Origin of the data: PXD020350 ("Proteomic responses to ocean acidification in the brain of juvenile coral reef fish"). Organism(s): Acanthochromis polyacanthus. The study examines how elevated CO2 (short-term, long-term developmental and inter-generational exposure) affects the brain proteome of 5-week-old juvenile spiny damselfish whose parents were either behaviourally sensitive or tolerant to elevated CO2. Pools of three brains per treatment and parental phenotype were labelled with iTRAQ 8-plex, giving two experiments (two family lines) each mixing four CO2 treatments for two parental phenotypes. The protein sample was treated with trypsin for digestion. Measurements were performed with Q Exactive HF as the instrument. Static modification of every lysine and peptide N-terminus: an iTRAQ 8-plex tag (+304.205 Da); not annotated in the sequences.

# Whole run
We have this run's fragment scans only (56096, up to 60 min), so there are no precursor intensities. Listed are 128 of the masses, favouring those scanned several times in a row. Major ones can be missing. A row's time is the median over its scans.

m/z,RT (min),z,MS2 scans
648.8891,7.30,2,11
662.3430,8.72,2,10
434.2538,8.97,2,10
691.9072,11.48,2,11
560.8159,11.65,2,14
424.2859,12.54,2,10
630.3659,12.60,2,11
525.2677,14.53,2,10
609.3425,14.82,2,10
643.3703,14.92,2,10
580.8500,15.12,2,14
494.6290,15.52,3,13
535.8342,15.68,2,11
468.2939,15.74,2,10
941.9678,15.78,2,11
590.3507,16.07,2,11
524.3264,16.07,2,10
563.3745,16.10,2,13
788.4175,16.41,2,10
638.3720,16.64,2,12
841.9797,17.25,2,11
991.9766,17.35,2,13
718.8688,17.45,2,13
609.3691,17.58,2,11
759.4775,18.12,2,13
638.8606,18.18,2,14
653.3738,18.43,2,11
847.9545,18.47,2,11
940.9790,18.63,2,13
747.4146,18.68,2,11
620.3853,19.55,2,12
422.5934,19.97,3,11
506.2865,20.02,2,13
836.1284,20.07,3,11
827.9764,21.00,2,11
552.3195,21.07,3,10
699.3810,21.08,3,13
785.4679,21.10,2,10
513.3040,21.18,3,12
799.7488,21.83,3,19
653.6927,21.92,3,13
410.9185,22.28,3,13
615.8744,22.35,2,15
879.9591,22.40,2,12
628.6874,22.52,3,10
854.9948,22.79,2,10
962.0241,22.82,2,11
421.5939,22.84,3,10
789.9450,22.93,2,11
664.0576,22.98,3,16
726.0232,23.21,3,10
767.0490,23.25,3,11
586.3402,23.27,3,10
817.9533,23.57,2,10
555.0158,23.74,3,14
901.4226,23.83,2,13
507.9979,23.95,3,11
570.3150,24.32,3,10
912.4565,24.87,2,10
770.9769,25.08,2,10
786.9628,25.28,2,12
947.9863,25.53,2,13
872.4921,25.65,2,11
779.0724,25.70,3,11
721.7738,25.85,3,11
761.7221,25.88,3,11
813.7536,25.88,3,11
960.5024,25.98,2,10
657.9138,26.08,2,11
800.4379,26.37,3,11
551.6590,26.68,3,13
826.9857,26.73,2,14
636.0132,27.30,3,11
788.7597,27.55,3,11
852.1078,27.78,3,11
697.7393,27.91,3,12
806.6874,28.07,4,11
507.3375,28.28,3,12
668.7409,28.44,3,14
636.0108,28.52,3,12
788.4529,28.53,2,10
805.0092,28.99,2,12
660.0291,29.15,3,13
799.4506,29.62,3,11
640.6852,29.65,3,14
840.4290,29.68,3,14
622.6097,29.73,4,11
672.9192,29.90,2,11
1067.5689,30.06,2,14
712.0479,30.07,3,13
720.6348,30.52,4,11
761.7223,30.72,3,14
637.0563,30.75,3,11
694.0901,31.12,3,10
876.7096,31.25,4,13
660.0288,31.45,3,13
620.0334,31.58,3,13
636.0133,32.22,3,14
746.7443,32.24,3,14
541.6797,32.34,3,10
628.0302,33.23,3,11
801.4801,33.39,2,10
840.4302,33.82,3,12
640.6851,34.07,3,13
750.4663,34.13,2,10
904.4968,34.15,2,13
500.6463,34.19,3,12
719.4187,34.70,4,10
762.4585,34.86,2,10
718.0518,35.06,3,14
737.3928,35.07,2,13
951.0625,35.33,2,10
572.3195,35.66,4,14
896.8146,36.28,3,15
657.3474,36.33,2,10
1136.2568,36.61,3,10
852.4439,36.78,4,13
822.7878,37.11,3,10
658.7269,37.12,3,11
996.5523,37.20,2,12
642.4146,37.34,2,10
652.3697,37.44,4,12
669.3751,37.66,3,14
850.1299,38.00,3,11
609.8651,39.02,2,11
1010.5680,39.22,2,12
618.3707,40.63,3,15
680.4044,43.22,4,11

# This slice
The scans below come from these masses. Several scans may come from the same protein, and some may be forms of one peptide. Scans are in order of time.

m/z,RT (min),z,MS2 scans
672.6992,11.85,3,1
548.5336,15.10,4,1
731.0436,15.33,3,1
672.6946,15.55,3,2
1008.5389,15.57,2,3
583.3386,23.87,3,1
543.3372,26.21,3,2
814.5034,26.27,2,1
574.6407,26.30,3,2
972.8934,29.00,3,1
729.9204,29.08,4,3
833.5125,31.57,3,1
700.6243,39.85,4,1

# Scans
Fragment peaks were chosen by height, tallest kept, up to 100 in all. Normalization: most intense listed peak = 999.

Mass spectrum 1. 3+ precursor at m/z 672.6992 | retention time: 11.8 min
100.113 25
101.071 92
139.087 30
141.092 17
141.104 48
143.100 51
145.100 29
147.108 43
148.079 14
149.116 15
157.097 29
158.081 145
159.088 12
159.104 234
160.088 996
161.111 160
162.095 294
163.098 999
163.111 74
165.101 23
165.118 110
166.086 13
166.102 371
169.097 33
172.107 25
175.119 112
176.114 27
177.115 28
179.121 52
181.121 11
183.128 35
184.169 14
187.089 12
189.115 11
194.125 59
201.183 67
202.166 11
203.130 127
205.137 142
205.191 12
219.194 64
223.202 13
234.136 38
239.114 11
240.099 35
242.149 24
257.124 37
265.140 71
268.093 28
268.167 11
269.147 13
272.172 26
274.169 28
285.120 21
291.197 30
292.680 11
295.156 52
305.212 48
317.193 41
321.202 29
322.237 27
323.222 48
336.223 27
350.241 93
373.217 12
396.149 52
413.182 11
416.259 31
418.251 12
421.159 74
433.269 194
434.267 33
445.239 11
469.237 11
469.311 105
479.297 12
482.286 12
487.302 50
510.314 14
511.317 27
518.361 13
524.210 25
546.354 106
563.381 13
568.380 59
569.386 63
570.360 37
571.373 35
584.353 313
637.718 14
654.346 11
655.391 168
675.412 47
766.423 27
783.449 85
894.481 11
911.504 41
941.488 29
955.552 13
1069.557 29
Peaks accounted for:
y1 +R: 175.12
y3 +AA: 317.19
y4 +V: 416.26
y5 +A: 487.30
y6 +P: 584.35
y6++: 292.68
y7 +A: 655.39
y8 +Q: 783.45
y9 +Q: 911.50
b1 +Q: 433.27
b2 +L: 546.35
y8-NH3: 766.42
y9-NH3: 894.48
a2: 518.36
Q immonium: 101.07
intact tag: 305.21
Proposed sequence: QLQSTDQQQAPAVAAR [almost certain]

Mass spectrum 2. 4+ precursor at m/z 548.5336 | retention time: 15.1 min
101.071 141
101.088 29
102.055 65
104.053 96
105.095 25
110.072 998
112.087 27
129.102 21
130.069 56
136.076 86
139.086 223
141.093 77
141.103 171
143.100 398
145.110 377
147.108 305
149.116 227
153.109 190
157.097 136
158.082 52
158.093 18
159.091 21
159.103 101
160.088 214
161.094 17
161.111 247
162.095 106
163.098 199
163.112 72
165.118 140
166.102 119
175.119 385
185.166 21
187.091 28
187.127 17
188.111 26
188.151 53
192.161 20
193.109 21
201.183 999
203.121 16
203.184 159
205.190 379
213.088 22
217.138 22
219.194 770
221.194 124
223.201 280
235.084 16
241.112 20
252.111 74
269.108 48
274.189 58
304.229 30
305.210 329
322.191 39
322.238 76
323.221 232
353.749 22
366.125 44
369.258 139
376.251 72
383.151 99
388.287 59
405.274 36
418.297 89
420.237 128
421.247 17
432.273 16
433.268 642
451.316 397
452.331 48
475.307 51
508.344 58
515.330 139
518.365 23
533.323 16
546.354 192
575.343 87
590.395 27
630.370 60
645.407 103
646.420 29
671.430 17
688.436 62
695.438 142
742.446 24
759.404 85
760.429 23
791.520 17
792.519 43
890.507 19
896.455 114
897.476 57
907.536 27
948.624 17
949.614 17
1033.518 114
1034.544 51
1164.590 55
Peaks accounted for:
y1 +R: 175.12
y2 +V: 274.19
y4 +QL: 515.33
y6 +ED: 759.40
y7 +H: 896.46
y8 +H: 1033.52
b1 +Q: 433.27
b2 +L: 546.35
b5 +VMN: 890.51
y1-NH3: 158.09
y3-H2O: 369.26
a1: 405.27
a2: 518.37
int. MNH: 383.15
Q immonium: 101.07
E immonium: 102.06
M immonium: 104.05
H immonium: 110.07
R-NH3 immonium: 112.09
intact tag: 305.21
Proposed sequence: QLVMNHMHHEDQLVR [almost certain]

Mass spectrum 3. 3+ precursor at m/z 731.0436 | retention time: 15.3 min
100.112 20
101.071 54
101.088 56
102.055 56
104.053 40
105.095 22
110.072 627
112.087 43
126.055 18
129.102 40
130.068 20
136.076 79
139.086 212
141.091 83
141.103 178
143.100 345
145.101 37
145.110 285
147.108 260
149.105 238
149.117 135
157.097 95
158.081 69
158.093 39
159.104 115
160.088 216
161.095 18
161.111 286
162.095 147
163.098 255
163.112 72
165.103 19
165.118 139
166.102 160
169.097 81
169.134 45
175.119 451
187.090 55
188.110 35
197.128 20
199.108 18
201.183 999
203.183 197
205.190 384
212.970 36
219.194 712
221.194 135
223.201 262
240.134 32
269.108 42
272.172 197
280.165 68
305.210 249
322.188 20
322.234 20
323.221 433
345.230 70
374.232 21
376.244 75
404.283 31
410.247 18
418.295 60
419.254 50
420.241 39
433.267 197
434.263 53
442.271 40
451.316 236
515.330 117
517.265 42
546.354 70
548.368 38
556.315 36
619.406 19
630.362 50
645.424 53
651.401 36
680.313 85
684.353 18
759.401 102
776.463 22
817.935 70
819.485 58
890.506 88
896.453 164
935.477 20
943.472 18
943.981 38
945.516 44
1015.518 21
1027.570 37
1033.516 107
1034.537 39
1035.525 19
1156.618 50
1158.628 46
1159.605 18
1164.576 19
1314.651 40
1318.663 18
Same neutral mass as scan 2, at another charge and at about the same time. Recurring here: scan 2's b1, b2, b5, y1, y4, y6, y7 and y8.
Peaks accounted for:
y1 +R: 175.12
y4 +QLV: 515.33
y5 +D: 630.36
y6 +E: 759.40
y7 +H: 896.45
y8 +H: 1033.52
y8++: 517.27
y9 +M: 1164.58
b1 +Q: 433.27
b2 +L: 546.35
b3 +V: 645.42
b4 +M: 776.46
b5 +N: 890.51
b6 +H: 1027.57
b7 +M: 1158.63
y1-NH3: 158.09
y8-H2O: 1015.52
Q immonium: 101.07
E immonium: 102.06
M immonium: 104.05
H immonium: 110.07
R-NH3 immonium: 112.09
intact tag: 305.21
Proposed sequence: QLVMNHMHHEDQLVR [almost certain]

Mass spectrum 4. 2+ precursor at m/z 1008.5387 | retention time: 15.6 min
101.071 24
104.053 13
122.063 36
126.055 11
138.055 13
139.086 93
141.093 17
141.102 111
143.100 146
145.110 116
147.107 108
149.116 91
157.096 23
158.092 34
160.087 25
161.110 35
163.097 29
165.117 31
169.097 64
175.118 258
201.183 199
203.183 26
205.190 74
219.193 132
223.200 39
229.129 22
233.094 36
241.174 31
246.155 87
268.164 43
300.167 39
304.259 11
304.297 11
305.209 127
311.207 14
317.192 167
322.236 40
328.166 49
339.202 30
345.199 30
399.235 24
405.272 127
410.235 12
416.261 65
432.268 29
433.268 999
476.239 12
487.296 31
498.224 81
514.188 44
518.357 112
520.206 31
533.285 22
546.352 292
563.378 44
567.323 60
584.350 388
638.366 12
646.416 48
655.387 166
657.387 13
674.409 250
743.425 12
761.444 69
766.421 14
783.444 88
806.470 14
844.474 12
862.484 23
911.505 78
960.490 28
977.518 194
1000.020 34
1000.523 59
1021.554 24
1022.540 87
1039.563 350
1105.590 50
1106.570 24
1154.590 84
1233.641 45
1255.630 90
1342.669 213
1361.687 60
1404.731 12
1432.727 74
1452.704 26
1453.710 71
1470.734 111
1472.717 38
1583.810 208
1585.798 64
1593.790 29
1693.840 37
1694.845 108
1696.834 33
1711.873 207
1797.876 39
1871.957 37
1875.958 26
Same neutral mass as scan 1, at another charge, but 4 min later. Recurring here: that scan's y1, y3, y4, y5, y6, y7, y8 and y9.
Peaks accounted for:
y1 +R: 175.12
y2 +A: 246.16
y3 +A: 317.19
y4 +V: 416.26
y5 +A: 487.30
y6 +P: 584.35
y7 +A: 655.39
y8 +Q: 783.44
y9 +Q: 911.51
y10 +Q: 1039.56
y11 +D: 1154.59
y12 +T: 1255.63
y13 +S: 1342.67
y14 +Q: 1470.73
y15 +L: 1583.81
b1 +Q: 433.27
b2 +L: 546.35
b3 +Q: 674.41
b4 +S: 761.44
b5 +T: 862.48
b6 +D: 977.52
b8 +QQ: 1233.64
b9 +Q: 1361.69
b10 +A: 1432.73
y1-NH3: 158.09
y2-NH3: 229.13
y3-NH3: 300.17
y4-NH3: 399.24
y6-NH3: 567.32
y7-NH3: 638.37
y8-NH3: 766.42
y10-NH3: 1022.54
y14-H2O: 1452.70
y14-NH3: 1453.71
b3-NH3: 657.39
b4-H2O: 743.43
b5-H2O: 844.47
b6-NH3: 960.49
a1: 405.27
a2: 518.36
a3: 646.42
a10: 1404.73
prec-NH3++: 1000.02
int. AP-CO: 141.10
int. AP: 169.10
int. PAV: 268.16
int. APAV: 339.20
int. PAVAA: 410.24
Q immonium: 101.07
intact tag: 305.21
prec-NH3++ isotope: 1000.52
Proposed sequence: QLQSTDQQQAPAVAAR [almost certain]

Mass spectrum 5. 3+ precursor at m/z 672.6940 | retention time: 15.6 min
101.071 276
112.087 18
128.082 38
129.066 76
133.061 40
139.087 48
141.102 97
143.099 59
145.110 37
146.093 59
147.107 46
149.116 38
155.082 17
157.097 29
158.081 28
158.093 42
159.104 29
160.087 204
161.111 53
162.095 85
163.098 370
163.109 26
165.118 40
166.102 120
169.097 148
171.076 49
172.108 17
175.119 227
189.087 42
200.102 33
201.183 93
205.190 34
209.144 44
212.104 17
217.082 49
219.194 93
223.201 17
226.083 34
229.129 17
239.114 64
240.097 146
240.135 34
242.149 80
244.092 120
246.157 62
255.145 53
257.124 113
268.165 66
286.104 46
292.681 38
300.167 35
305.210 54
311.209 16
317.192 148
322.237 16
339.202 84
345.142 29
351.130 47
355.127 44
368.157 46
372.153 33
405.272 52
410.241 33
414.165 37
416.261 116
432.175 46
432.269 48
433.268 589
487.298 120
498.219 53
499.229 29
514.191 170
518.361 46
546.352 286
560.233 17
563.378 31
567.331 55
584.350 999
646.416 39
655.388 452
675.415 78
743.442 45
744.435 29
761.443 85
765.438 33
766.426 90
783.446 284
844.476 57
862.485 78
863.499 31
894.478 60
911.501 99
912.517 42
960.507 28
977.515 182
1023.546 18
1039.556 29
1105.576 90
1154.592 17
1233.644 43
The same neutral mass as scan 4, at another charge and at about the same time. The peaks in common include scan 4's y4, y5, y6, y7, y8, y9, y10 and y11.
Peaks accounted for:
y1 +R: 175.12
y2 +A: 246.16
y3 +A: 317.19
y4 +V: 416.26
y5 +A: 487.30
y6 +P: 584.35
y6++: 292.68
y7 +A: 655.39
y8 +Q: 783.45
y9 +Q: 911.50
y10 +Q: 1039.56
y11 +D: 1154.59
b1 +Q: 433.27
b2 +L: 546.35
b4 +QS: 761.44
b5 +T: 862.49
b6 +D: 977.52
b7 +Q: 1105.58
b8 +Q: 1233.64
y1-NH3: 158.09
y2-NH3: 229.13
y3-NH3: 300.17
y6-NH3: 567.33
y8-NH3: 766.43
y9-NH3: 894.48
b4-H2O: 743.44
b5-H2O: 844.48
a1: 405.27
a2: 518.36
a3: 646.42
int. AP-CO: 141.10
int. AP: 169.10
int. ST-H2O: 171.08
int. QA-CO: 172.11
int. ST: 189.09
int. QA: 200.10
int. TD: 217.08
int. APA: 240.14
int. LQ: 242.15
int. DQ: 244.09
int. QQ: 257.12
int. PAV: 268.17
int. APAV: 339.20
int. TDQ: 345.14
int. DQQ: 372.15
int. PAVAA: 410.24
Q immonium: 101.07
R-NH3 immonium: 112.09
intact tag: 305.21
Proposed sequence: QLQSTDQQQAPAVAAR [almost certain]

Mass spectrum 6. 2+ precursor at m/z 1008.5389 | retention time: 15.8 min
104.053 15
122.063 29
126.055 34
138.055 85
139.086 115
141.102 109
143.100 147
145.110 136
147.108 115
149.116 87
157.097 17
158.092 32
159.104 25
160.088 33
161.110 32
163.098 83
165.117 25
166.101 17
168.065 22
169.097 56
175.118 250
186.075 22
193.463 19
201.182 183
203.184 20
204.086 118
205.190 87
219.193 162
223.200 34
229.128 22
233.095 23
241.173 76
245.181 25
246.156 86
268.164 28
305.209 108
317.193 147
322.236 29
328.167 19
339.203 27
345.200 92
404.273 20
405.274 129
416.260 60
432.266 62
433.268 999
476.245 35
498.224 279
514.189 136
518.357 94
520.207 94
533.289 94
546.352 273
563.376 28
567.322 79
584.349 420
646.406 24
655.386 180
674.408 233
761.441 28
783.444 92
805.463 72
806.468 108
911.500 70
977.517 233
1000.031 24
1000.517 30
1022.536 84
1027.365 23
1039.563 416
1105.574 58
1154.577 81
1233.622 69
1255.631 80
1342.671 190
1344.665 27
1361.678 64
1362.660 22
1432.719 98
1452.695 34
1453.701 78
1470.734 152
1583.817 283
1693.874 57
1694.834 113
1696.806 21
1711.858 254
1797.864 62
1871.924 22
Same precursor as scan 4 and at about the same time. The peaks in common include that scan's y8, y9, y10, y11, y12, y13, y14 and y15.
Peaks accounted for:
y1 +R: 175.12
y2 +A: 246.16
y3 +A: 317.19
y4 +V: 416.26
y6 +PA: 584.35
y7 +A: 655.39
y8 +Q: 783.44
y9 +Q: 911.50
y10 +Q: 1039.56
y11 +D: 1154.58
y12 +T: 1255.63
y13 +S: 1342.67
y14 +Q: 1470.73
y15 +L: 1583.82
b1 +Q: 433.27
b2 +L: 546.35
b3 +Q: 674.41
b4 +S: 761.44
b6 +TD: 977.52
b7 +Q: 1105.57
b8 +Q: 1233.62
b9 +Q: 1361.68
b10 +A: 1432.72
y1-NH3: 158.09
y2-NH3: 229.13
y6-NH3: 567.32
y10-NH3: 1022.54
y14-H2O: 1452.70
y14-NH3: 1453.70
b9-NH3: 1344.67
a1: 405.27
a2: 518.36
a3: 646.41
prec-NH3++: 1000.03
int. AP-CO: 141.10
int. AP: 169.10
int. PAV: 268.16
int. APAV: 339.20
intact tag: 305.21
Proposed sequence: QLQSTDQQQAPAVAAR [almost certain]

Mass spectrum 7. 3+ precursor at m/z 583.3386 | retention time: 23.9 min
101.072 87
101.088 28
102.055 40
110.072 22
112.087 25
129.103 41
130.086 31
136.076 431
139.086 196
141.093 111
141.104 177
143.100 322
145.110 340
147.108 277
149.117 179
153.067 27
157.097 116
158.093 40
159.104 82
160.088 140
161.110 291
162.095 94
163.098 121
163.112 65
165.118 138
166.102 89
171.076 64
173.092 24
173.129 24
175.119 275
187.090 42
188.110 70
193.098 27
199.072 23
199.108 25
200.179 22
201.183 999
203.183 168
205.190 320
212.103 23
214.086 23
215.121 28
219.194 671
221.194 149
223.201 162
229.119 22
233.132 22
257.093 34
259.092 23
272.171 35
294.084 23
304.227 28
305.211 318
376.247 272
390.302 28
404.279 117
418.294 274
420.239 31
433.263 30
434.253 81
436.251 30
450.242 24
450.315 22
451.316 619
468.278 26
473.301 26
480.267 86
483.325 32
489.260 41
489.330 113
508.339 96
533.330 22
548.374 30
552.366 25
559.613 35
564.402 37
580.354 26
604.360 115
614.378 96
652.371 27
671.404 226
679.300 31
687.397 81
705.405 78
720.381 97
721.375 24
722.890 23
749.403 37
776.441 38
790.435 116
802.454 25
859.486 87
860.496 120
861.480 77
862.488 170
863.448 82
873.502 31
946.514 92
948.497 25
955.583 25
Peaks accounted for:
y1 +K: 451.32
y2 +Y: 614.38
y3 +G: 671.40
b1 +A: 376.25
b2 +L: 489.33
b3 +D: 604.36
b4 +T: 705.41
b5 +A: 776.44
b4-H2O: 687.40
b6-H2O: 859.49
b7-H2O: 946.51
Y immonium: 136.08
intact tag: 305.21
Proposed sequence: ALDTATSLGYK [almost certain]

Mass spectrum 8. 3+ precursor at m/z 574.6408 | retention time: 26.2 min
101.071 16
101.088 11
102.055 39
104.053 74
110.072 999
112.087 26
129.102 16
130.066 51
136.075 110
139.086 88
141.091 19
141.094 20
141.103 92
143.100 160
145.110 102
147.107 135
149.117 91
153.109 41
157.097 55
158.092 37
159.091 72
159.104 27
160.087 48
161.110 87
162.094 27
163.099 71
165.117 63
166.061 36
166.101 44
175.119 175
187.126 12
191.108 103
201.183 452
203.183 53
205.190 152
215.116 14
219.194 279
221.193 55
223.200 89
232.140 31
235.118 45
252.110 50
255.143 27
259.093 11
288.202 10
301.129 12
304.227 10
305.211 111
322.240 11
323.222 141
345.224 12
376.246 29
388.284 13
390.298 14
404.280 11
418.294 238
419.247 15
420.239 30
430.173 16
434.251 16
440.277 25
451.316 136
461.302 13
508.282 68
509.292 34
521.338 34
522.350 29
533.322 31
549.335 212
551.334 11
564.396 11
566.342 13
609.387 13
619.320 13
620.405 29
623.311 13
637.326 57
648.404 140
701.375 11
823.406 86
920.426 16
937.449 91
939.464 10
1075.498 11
Peaks accounted for:
y1 +R: 175.12
y2 +G: 232.14
y3 +L: 345.22
y4 +Y: 508.28
y5 +E: 637.33
y6 +W: 823.41
y7 +N: 937.45
b1 +L: 418.29
b2 +M: 549.34
b3 +V: 648.40
y1-NH3: 158.09
y2-NH3: 215.12
y5-H2O: 619.32
y7-NH3: 920.43
a1: 390.30
a2: 521.34
a3: 620.41
int. HN: 252.11
int. NW: 301.13
int. NWE: 430.17
E immonium: 102.06
M immonium: 104.05
H immonium: 110.07
R-NH3 immonium: 112.09
Y immonium: 136.08
W immonium: 159.09
intact tag: 305.21
Proposed sequence: LMVHNWEYLGR [almost certain]

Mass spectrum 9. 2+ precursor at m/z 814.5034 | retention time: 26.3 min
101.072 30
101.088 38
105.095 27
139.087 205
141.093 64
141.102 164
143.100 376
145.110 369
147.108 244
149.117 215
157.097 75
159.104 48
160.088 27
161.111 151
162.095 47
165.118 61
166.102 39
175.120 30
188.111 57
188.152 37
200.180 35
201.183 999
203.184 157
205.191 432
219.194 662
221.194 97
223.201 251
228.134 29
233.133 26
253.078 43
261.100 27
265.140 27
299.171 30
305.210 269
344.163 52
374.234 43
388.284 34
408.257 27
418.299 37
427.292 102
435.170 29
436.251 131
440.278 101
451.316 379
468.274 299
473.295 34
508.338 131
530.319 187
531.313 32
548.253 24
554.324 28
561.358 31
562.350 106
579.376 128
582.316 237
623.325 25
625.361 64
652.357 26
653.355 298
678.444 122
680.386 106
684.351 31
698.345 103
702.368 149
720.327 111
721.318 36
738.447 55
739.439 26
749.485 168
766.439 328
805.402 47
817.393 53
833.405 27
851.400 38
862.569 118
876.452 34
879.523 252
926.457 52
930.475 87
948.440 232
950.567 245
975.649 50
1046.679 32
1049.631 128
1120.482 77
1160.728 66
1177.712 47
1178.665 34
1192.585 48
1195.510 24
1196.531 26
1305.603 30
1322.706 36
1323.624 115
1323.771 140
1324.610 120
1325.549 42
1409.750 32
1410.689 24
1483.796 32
Peaks accounted for:
y1 +K: 451.32
y2 +Q: 579.38
y3 +V: 678.44
y4 +A: 749.49
y5 +L: 862.57
y6 +L: 975.65
y7 +A: 1046.68
y8 +N: 1160.73
b1 +Y: 468.27
b2 +N: 582.32
b3 +A: 653.36
b4 +L: 766.44
b5 +L: 879.52
b6 +A: 950.57
b7 +V: 1049.63
y2-NH3: 562.35
a1: 440.28
a2: 554.32
a3: 625.36
a4: 738.45
int. NAL: 299.17
Q immonium: 101.07
intact tag: 305.21
Proposed sequence: YNALLAVQK [almost certain]

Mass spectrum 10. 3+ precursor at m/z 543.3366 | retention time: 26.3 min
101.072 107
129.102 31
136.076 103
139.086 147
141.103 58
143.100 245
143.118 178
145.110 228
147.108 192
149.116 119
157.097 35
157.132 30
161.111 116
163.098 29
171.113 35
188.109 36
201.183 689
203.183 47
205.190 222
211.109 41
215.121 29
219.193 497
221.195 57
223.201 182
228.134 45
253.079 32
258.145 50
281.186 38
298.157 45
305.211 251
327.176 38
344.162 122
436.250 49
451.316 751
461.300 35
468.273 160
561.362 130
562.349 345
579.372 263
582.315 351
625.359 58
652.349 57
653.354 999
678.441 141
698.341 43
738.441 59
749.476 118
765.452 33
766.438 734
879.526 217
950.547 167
The same neutral mass as scan 9, in a different charge state and at about the same time. Shared peaks include that scan's b3, b4, b5, b6, y1, y2, y3 and y4.
Peaks accounted for:
y1 +K: 451.32
y2 +Q: 579.37
y3 +V: 678.44
y4 +A: 749.48
b1 +Y: 468.27
b2 +N: 582.32
b3 +A: 653.35
b4 +L: 766.44
b5 +L: 879.53
b6 +A: 950.55
y2-H2O: 561.36
y2-NH3: 562.35
a3: 625.36
a4: 738.44
int. AV-CO: 143.12
int. AV: 171.11
int. VQ: 228.13
Q immonium: 101.07
Y immonium: 136.08
intact tag: 305.21
Proposed sequence: YNALLAVQK [almost certain]

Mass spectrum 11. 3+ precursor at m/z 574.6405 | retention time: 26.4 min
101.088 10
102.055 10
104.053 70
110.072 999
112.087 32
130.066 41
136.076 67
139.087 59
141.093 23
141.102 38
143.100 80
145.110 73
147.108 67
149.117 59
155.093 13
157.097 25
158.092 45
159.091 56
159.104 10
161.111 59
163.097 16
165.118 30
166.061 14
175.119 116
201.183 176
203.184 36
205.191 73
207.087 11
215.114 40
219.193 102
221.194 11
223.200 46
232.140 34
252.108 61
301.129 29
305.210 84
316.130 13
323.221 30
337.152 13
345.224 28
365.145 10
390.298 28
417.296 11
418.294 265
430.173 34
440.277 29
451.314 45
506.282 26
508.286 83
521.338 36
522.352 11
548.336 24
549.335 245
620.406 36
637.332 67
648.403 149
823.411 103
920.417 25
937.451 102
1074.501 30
The same precursor as scan 8 and at about the same time. Recurring here: that scan's b3, y1, y2, y3, y4, y5, y6 and y7.
Peaks accounted for:
y1 +R: 175.12
y2 +G: 232.14
y3 +L: 345.22
y4 +Y: 508.29
y5 +E: 637.33
y6 +W: 823.41
y7 +N: 937.45
y8 +H: 1074.50
b1 +L: 418.29
b2 +M: 549.34
b3 +V: 648.40
y1-NH3: 158.09
y2-NH3: 215.11
y7-NH3: 920.42
a1: 390.30
a2: 521.34
a3: 620.41
int. HN: 252.11
int. NW: 301.13
int. WE: 316.13
int. NWE: 430.17
E immonium: 102.06
M immonium: 104.05
H immonium: 110.07
R-NH3 immonium: 112.09
Y immonium: 136.08
W immonium: 159.09
intact tag: 305.21
Proposed sequence: LMVHNWEYLGR [almost certain]

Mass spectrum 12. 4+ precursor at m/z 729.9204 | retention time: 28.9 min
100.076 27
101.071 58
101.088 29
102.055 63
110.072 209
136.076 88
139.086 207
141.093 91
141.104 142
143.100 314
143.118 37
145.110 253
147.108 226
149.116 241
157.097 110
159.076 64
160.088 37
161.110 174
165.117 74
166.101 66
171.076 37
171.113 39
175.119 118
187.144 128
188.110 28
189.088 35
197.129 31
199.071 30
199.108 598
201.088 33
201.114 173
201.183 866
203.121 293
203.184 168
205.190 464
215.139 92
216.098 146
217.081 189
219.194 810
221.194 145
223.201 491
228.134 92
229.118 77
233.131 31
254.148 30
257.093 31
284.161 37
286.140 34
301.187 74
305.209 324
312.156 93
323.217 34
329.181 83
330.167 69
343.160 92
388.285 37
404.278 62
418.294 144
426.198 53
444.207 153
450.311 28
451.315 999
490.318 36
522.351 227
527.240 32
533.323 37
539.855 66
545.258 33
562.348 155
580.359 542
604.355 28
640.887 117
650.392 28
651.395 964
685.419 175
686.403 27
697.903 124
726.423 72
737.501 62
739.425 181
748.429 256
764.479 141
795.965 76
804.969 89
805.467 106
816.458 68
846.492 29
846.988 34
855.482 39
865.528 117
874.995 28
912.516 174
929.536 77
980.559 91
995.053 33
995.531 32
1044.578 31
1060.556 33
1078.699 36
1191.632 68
Peaks accounted for:
y1 +K: 451.32
y2 +E: 580.36
y3 +A: 651.40
y4 +L: 764.48
y5 +T: 865.53
y6 +D: 980.56
b1 +K: 737.50
b3++ +LE: 490.32
b4 +V: 1078.70
b4++: 539.86
b6++ +SD: 640.89
b7++ +N: 697.90
b8++ +T: 748.43
b9++ +I: 804.97
b10++ +T: 855.48
b12++ +GG: 912.52
y2-H2O: 562.35
b8-H2O++: 739.43
b9-H2O++: 795.97
b10-H2O++: 846.49
b10-NH3++: 846.99
b11-H2O++: 875.00
int. TGG: 216.10
int. GGL: 228.13
int. GLD: 286.14
int. LDT-H2O: 312.16
int. NTI: 329.18
int. LDT: 330.17
int. GGLD: 343.16
int. DNTI: 444.21
E immonium: 102.06
intact tag: 305.21
b9++ isotope: 805.47
Proposed sequence: KLEVSDNTITGGLDTLAEK [almost certain]

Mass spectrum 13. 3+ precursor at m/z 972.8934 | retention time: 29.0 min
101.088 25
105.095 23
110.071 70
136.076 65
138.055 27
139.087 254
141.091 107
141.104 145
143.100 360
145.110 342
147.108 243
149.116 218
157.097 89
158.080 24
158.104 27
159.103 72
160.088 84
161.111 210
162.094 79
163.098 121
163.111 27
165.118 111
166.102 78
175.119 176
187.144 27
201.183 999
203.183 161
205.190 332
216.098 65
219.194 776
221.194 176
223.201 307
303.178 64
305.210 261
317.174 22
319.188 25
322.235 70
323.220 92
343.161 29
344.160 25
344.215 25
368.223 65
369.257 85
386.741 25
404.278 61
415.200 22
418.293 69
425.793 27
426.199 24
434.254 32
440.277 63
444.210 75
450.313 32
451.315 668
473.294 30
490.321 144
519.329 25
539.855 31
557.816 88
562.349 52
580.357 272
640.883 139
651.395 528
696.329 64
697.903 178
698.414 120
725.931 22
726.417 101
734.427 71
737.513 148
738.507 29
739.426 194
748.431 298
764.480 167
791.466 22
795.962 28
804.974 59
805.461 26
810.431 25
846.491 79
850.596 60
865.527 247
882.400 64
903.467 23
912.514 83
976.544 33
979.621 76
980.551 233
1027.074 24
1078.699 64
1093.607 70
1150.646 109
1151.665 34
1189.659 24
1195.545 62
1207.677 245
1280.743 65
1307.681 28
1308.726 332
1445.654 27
The same neutral mass as scan 12, in a different charge state and at about the same time. Recurring here: scan 12's b9++, b12++, y1, y2, y3, y4, y5 and y6.
Peaks accounted for:
y1 +K: 451.32
y2 +E: 580.36
y3 +A: 651.40
y4 +L: 764.48
y5 +T: 865.53
y6 +D: 980.55
y8 +GL: 1150.65
y9 +G: 1207.68
y10 +T: 1308.73
b1 +K: 737.51
b1++: 369.26
b2 +L: 850.60
b2++: 425.79
b3 +E: 979.62
b3++: 490.32
b4 +V: 1078.70
b4++: 539.86
b6 +SD: 1280.74
b6++: 640.88
b7++ +N: 697.90
b8++ +T: 748.43
b9++ +I: 804.97
b12++ +TGG: 912.51
y2-H2O: 562.35
y9-H2O: 1189.66
y13-NH3++: 810.43
b8-H2O++: 739.43
b9-H2O++: 795.96
b10-H2O++: 846.49
int. TGG: 216.10
int. GGLD: 343.16
int. DNTI: 444.21
intact tag: 305.21
Proposed sequence: KLEVSDNTITGGLDTLAEK [almost certain]

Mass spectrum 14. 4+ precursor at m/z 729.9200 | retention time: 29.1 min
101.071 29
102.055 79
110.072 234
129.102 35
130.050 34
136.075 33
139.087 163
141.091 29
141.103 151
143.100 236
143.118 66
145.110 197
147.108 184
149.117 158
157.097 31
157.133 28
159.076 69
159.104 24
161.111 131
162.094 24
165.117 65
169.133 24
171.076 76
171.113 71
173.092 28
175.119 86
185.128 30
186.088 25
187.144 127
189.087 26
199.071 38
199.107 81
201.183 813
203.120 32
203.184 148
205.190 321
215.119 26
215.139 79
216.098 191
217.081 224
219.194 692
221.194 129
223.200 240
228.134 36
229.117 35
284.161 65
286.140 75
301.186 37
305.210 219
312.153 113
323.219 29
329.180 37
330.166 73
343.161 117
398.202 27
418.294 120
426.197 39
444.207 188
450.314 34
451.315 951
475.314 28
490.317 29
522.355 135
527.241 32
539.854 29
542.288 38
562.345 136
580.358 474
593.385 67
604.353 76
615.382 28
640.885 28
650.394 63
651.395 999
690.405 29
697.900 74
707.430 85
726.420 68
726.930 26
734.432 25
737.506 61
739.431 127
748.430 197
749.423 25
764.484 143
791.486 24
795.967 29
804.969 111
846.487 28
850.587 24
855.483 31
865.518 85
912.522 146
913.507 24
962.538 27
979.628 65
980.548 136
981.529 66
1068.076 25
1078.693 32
The same precursor as scan 12 and at about the same time. Shared peaks include scan 12's b10++, b12++, y1, y2, y3, y4, y5 and y6.
Peaks accounted for:
y1 +K: 451.32
y2 +E: 580.36
y3 +A: 651.40
y4 +L: 764.48
y5 +T: 865.52
y6 +D: 980.55
y9++ +GGL: 604.35
b1 +K: 737.51
b2 +L: 850.59
b3 +E: 979.63
b3++: 490.32
b4 +V: 1078.69
b4++: 539.85
b6++ +SD: 640.89
b7++ +N: 697.90
b8++ +T: 748.43
b9++ +I: 804.97
b10++ +T: 855.48
b12++ +GG: 912.52
y2-H2O: 562.35
y6-H2O: 962.54
b8-H2O++: 739.43
b9-H2O++: 795.97
b10-H2O++: 846.49
b15-H2O++: 1068.08
int. TGG: 216.10
int. GGL: 228.13
int. GLD: 286.14
int. LDT-H2O: 312.15
int. NTI: 329.18
int. LDT: 330.17
int. GGLD: 343.16
int. DNTI: 444.21
E immonium: 102.06
intact tag: 305.21
Proposed sequence: KLEVSDNTITGGLDTLAEK [almost certain]

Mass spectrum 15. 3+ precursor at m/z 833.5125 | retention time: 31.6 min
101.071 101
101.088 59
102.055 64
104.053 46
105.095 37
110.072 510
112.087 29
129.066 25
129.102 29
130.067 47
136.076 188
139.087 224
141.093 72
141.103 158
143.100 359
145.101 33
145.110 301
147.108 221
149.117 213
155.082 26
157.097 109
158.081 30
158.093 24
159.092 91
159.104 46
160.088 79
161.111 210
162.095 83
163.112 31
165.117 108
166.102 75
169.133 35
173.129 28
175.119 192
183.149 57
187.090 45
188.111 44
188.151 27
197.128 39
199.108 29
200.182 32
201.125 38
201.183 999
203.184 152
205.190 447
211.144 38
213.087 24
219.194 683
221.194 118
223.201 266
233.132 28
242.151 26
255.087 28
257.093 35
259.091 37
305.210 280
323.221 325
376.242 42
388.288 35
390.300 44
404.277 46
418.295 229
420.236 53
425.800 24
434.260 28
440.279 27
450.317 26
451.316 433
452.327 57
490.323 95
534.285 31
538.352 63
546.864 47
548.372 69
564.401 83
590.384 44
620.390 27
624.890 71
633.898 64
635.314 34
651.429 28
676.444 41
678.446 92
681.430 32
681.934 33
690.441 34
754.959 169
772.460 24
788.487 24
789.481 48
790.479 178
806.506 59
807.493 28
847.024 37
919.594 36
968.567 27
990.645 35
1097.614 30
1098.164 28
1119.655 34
Peaks accounted for:
y1 +K: 451.32
y2 +L: 564.40
y3 +N: 678.45
y4 +Q: 806.51
y5 +L: 919.59
y7 +EA: 1119.66
b1 +I: 418.30
b2++ +K: 425.80
b3++ +E: 490.32
b4++ +L: 546.86
b5++ +S: 590.38
b6++ +S: 633.90
b7++ +I: 690.44
b8++ +E: 754.96
b9++ +A: 790.48
b10++ +L: 847.02
y4-H2O: 788.49
y4-NH3: 789.48
b4-NH3++: 538.35
b6-H2O++: 624.89
b7-H2O++: 681.43
b7-NH3++: 681.93
a1: 390.30
Q immonium: 101.07
E immonium: 102.06
intact tag: 305.21
Proposed sequence: IKELSSIEALQNLK [highly likely]; or IKELSTVEALQNLK [less likely]

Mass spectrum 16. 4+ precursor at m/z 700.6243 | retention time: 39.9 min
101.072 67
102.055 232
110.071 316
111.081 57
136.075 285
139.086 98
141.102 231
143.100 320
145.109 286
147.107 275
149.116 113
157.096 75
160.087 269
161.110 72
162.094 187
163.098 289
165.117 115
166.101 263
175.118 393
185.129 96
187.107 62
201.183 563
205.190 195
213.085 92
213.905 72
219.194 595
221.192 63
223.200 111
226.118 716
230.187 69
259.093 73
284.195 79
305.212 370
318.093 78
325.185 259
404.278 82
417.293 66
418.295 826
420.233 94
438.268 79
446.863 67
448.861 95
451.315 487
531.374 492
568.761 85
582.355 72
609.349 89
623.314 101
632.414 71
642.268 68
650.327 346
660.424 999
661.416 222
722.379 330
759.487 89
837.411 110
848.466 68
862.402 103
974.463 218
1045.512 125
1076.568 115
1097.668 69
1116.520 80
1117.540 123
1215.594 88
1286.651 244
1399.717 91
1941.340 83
Peaks accounted for:
y1 +R: 175.12
y5: 623.31
y6 +V: 722.38
y7 +D: 837.41
y8 +H: 974.46
y9 +A: 1045.51
y10 +A: 1116.52
y11 +V: 1215.59
y12 +A: 1286.65
y13 +I: 1399.72
b1 +L: 418.30
b2 +L: 531.37
b3 +E: 660.42
b4 +V: 759.49
b7 +SDD: 1076.57
y3-NH3: 420.23
a3: 632.41
int. VIA: 284.20
int. SDD: 318.09
int. PQV: 325.19
int. PQVI: 438.27
Q immonium: 101.07
E immonium: 102.06
H immonium: 110.07
Y immonium: 136.08
intact tag: 305.21
Proposed sequence: LLEVSDDPQVIAVAAHDVGEYVR [almost certain]

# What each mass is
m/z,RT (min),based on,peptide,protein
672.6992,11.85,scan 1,QLQSTDQQQAPAVAAR,V-type proton ATPase subunit H (A0A3Q1FTU1)
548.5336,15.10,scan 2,QLVMNHMHHEDQLVR,V-type proton ATPase subunit H (A0A3Q1FTU1)
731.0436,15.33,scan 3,QLVMNHMHHEDQLVR,V-type proton ATPase subunit H (A0A3Q1FTU1)
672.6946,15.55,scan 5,QLQSTDQQQAPAVAAR,V-type proton ATPase subunit H (A0A3Q1FTU1)
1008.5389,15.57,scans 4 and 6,QLQSTDQQQAPAVAAR,V-type proton ATPase subunit H (A0A3Q1FTU1)
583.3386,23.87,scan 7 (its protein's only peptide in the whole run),ALDTATSLGYK,Thiosulfate sulfurtransferase like domain containing 3 (A0A3Q1GKU4) (rests on one peptide)
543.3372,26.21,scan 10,YNALLAVQK,V-type proton ATPase subunit H (A0A3Q1FTU1)
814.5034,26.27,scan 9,YNALLAVQK,V-type proton ATPase subunit H (A0A3Q1FTU1)
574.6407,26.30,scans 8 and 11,LMVHNWEYLGR,V-type proton ATPase subunit H (A0A3Q1FTU1)
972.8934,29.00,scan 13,KLEVSDNTITGGLDTLAEK,Acidic leucine-rich nuclear phosphoprotein 32 family member (A0A3Q1FRW6)
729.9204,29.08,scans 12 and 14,KLEVSDNTITGGLDTLAEK,Acidic leucine-rich nuclear phosphoprotein 32 family member (A0A3Q1FRW6)
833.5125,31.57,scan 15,IKELSSIEALQNLK,Acidic leucine-rich nuclear phosphoprotein 32 family member (A0A3Q1FRW6)
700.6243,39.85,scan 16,LLEVSDDPQVIAVAAHDVGEYVR,V-type proton ATPase subunit H (A0A3Q1FTU1)

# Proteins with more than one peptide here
- Scans 1, 2, 3, 4, 5, 6, 8, 9, 10, 11 and 16: 5 peptides of V-type proton ATPase subunit H (A0A3Q1FTU1). These scans cover residues 393-415 and 431-481 of its 482 residues.
- Scans 12, 13, 14 and 15: 2 peptides of Acidic leucine-rich nuclear phosphoprotein 32 family member (A0A3Q1FRW6). These scans cover residues 68-86 and 100-113 of its 256 residues.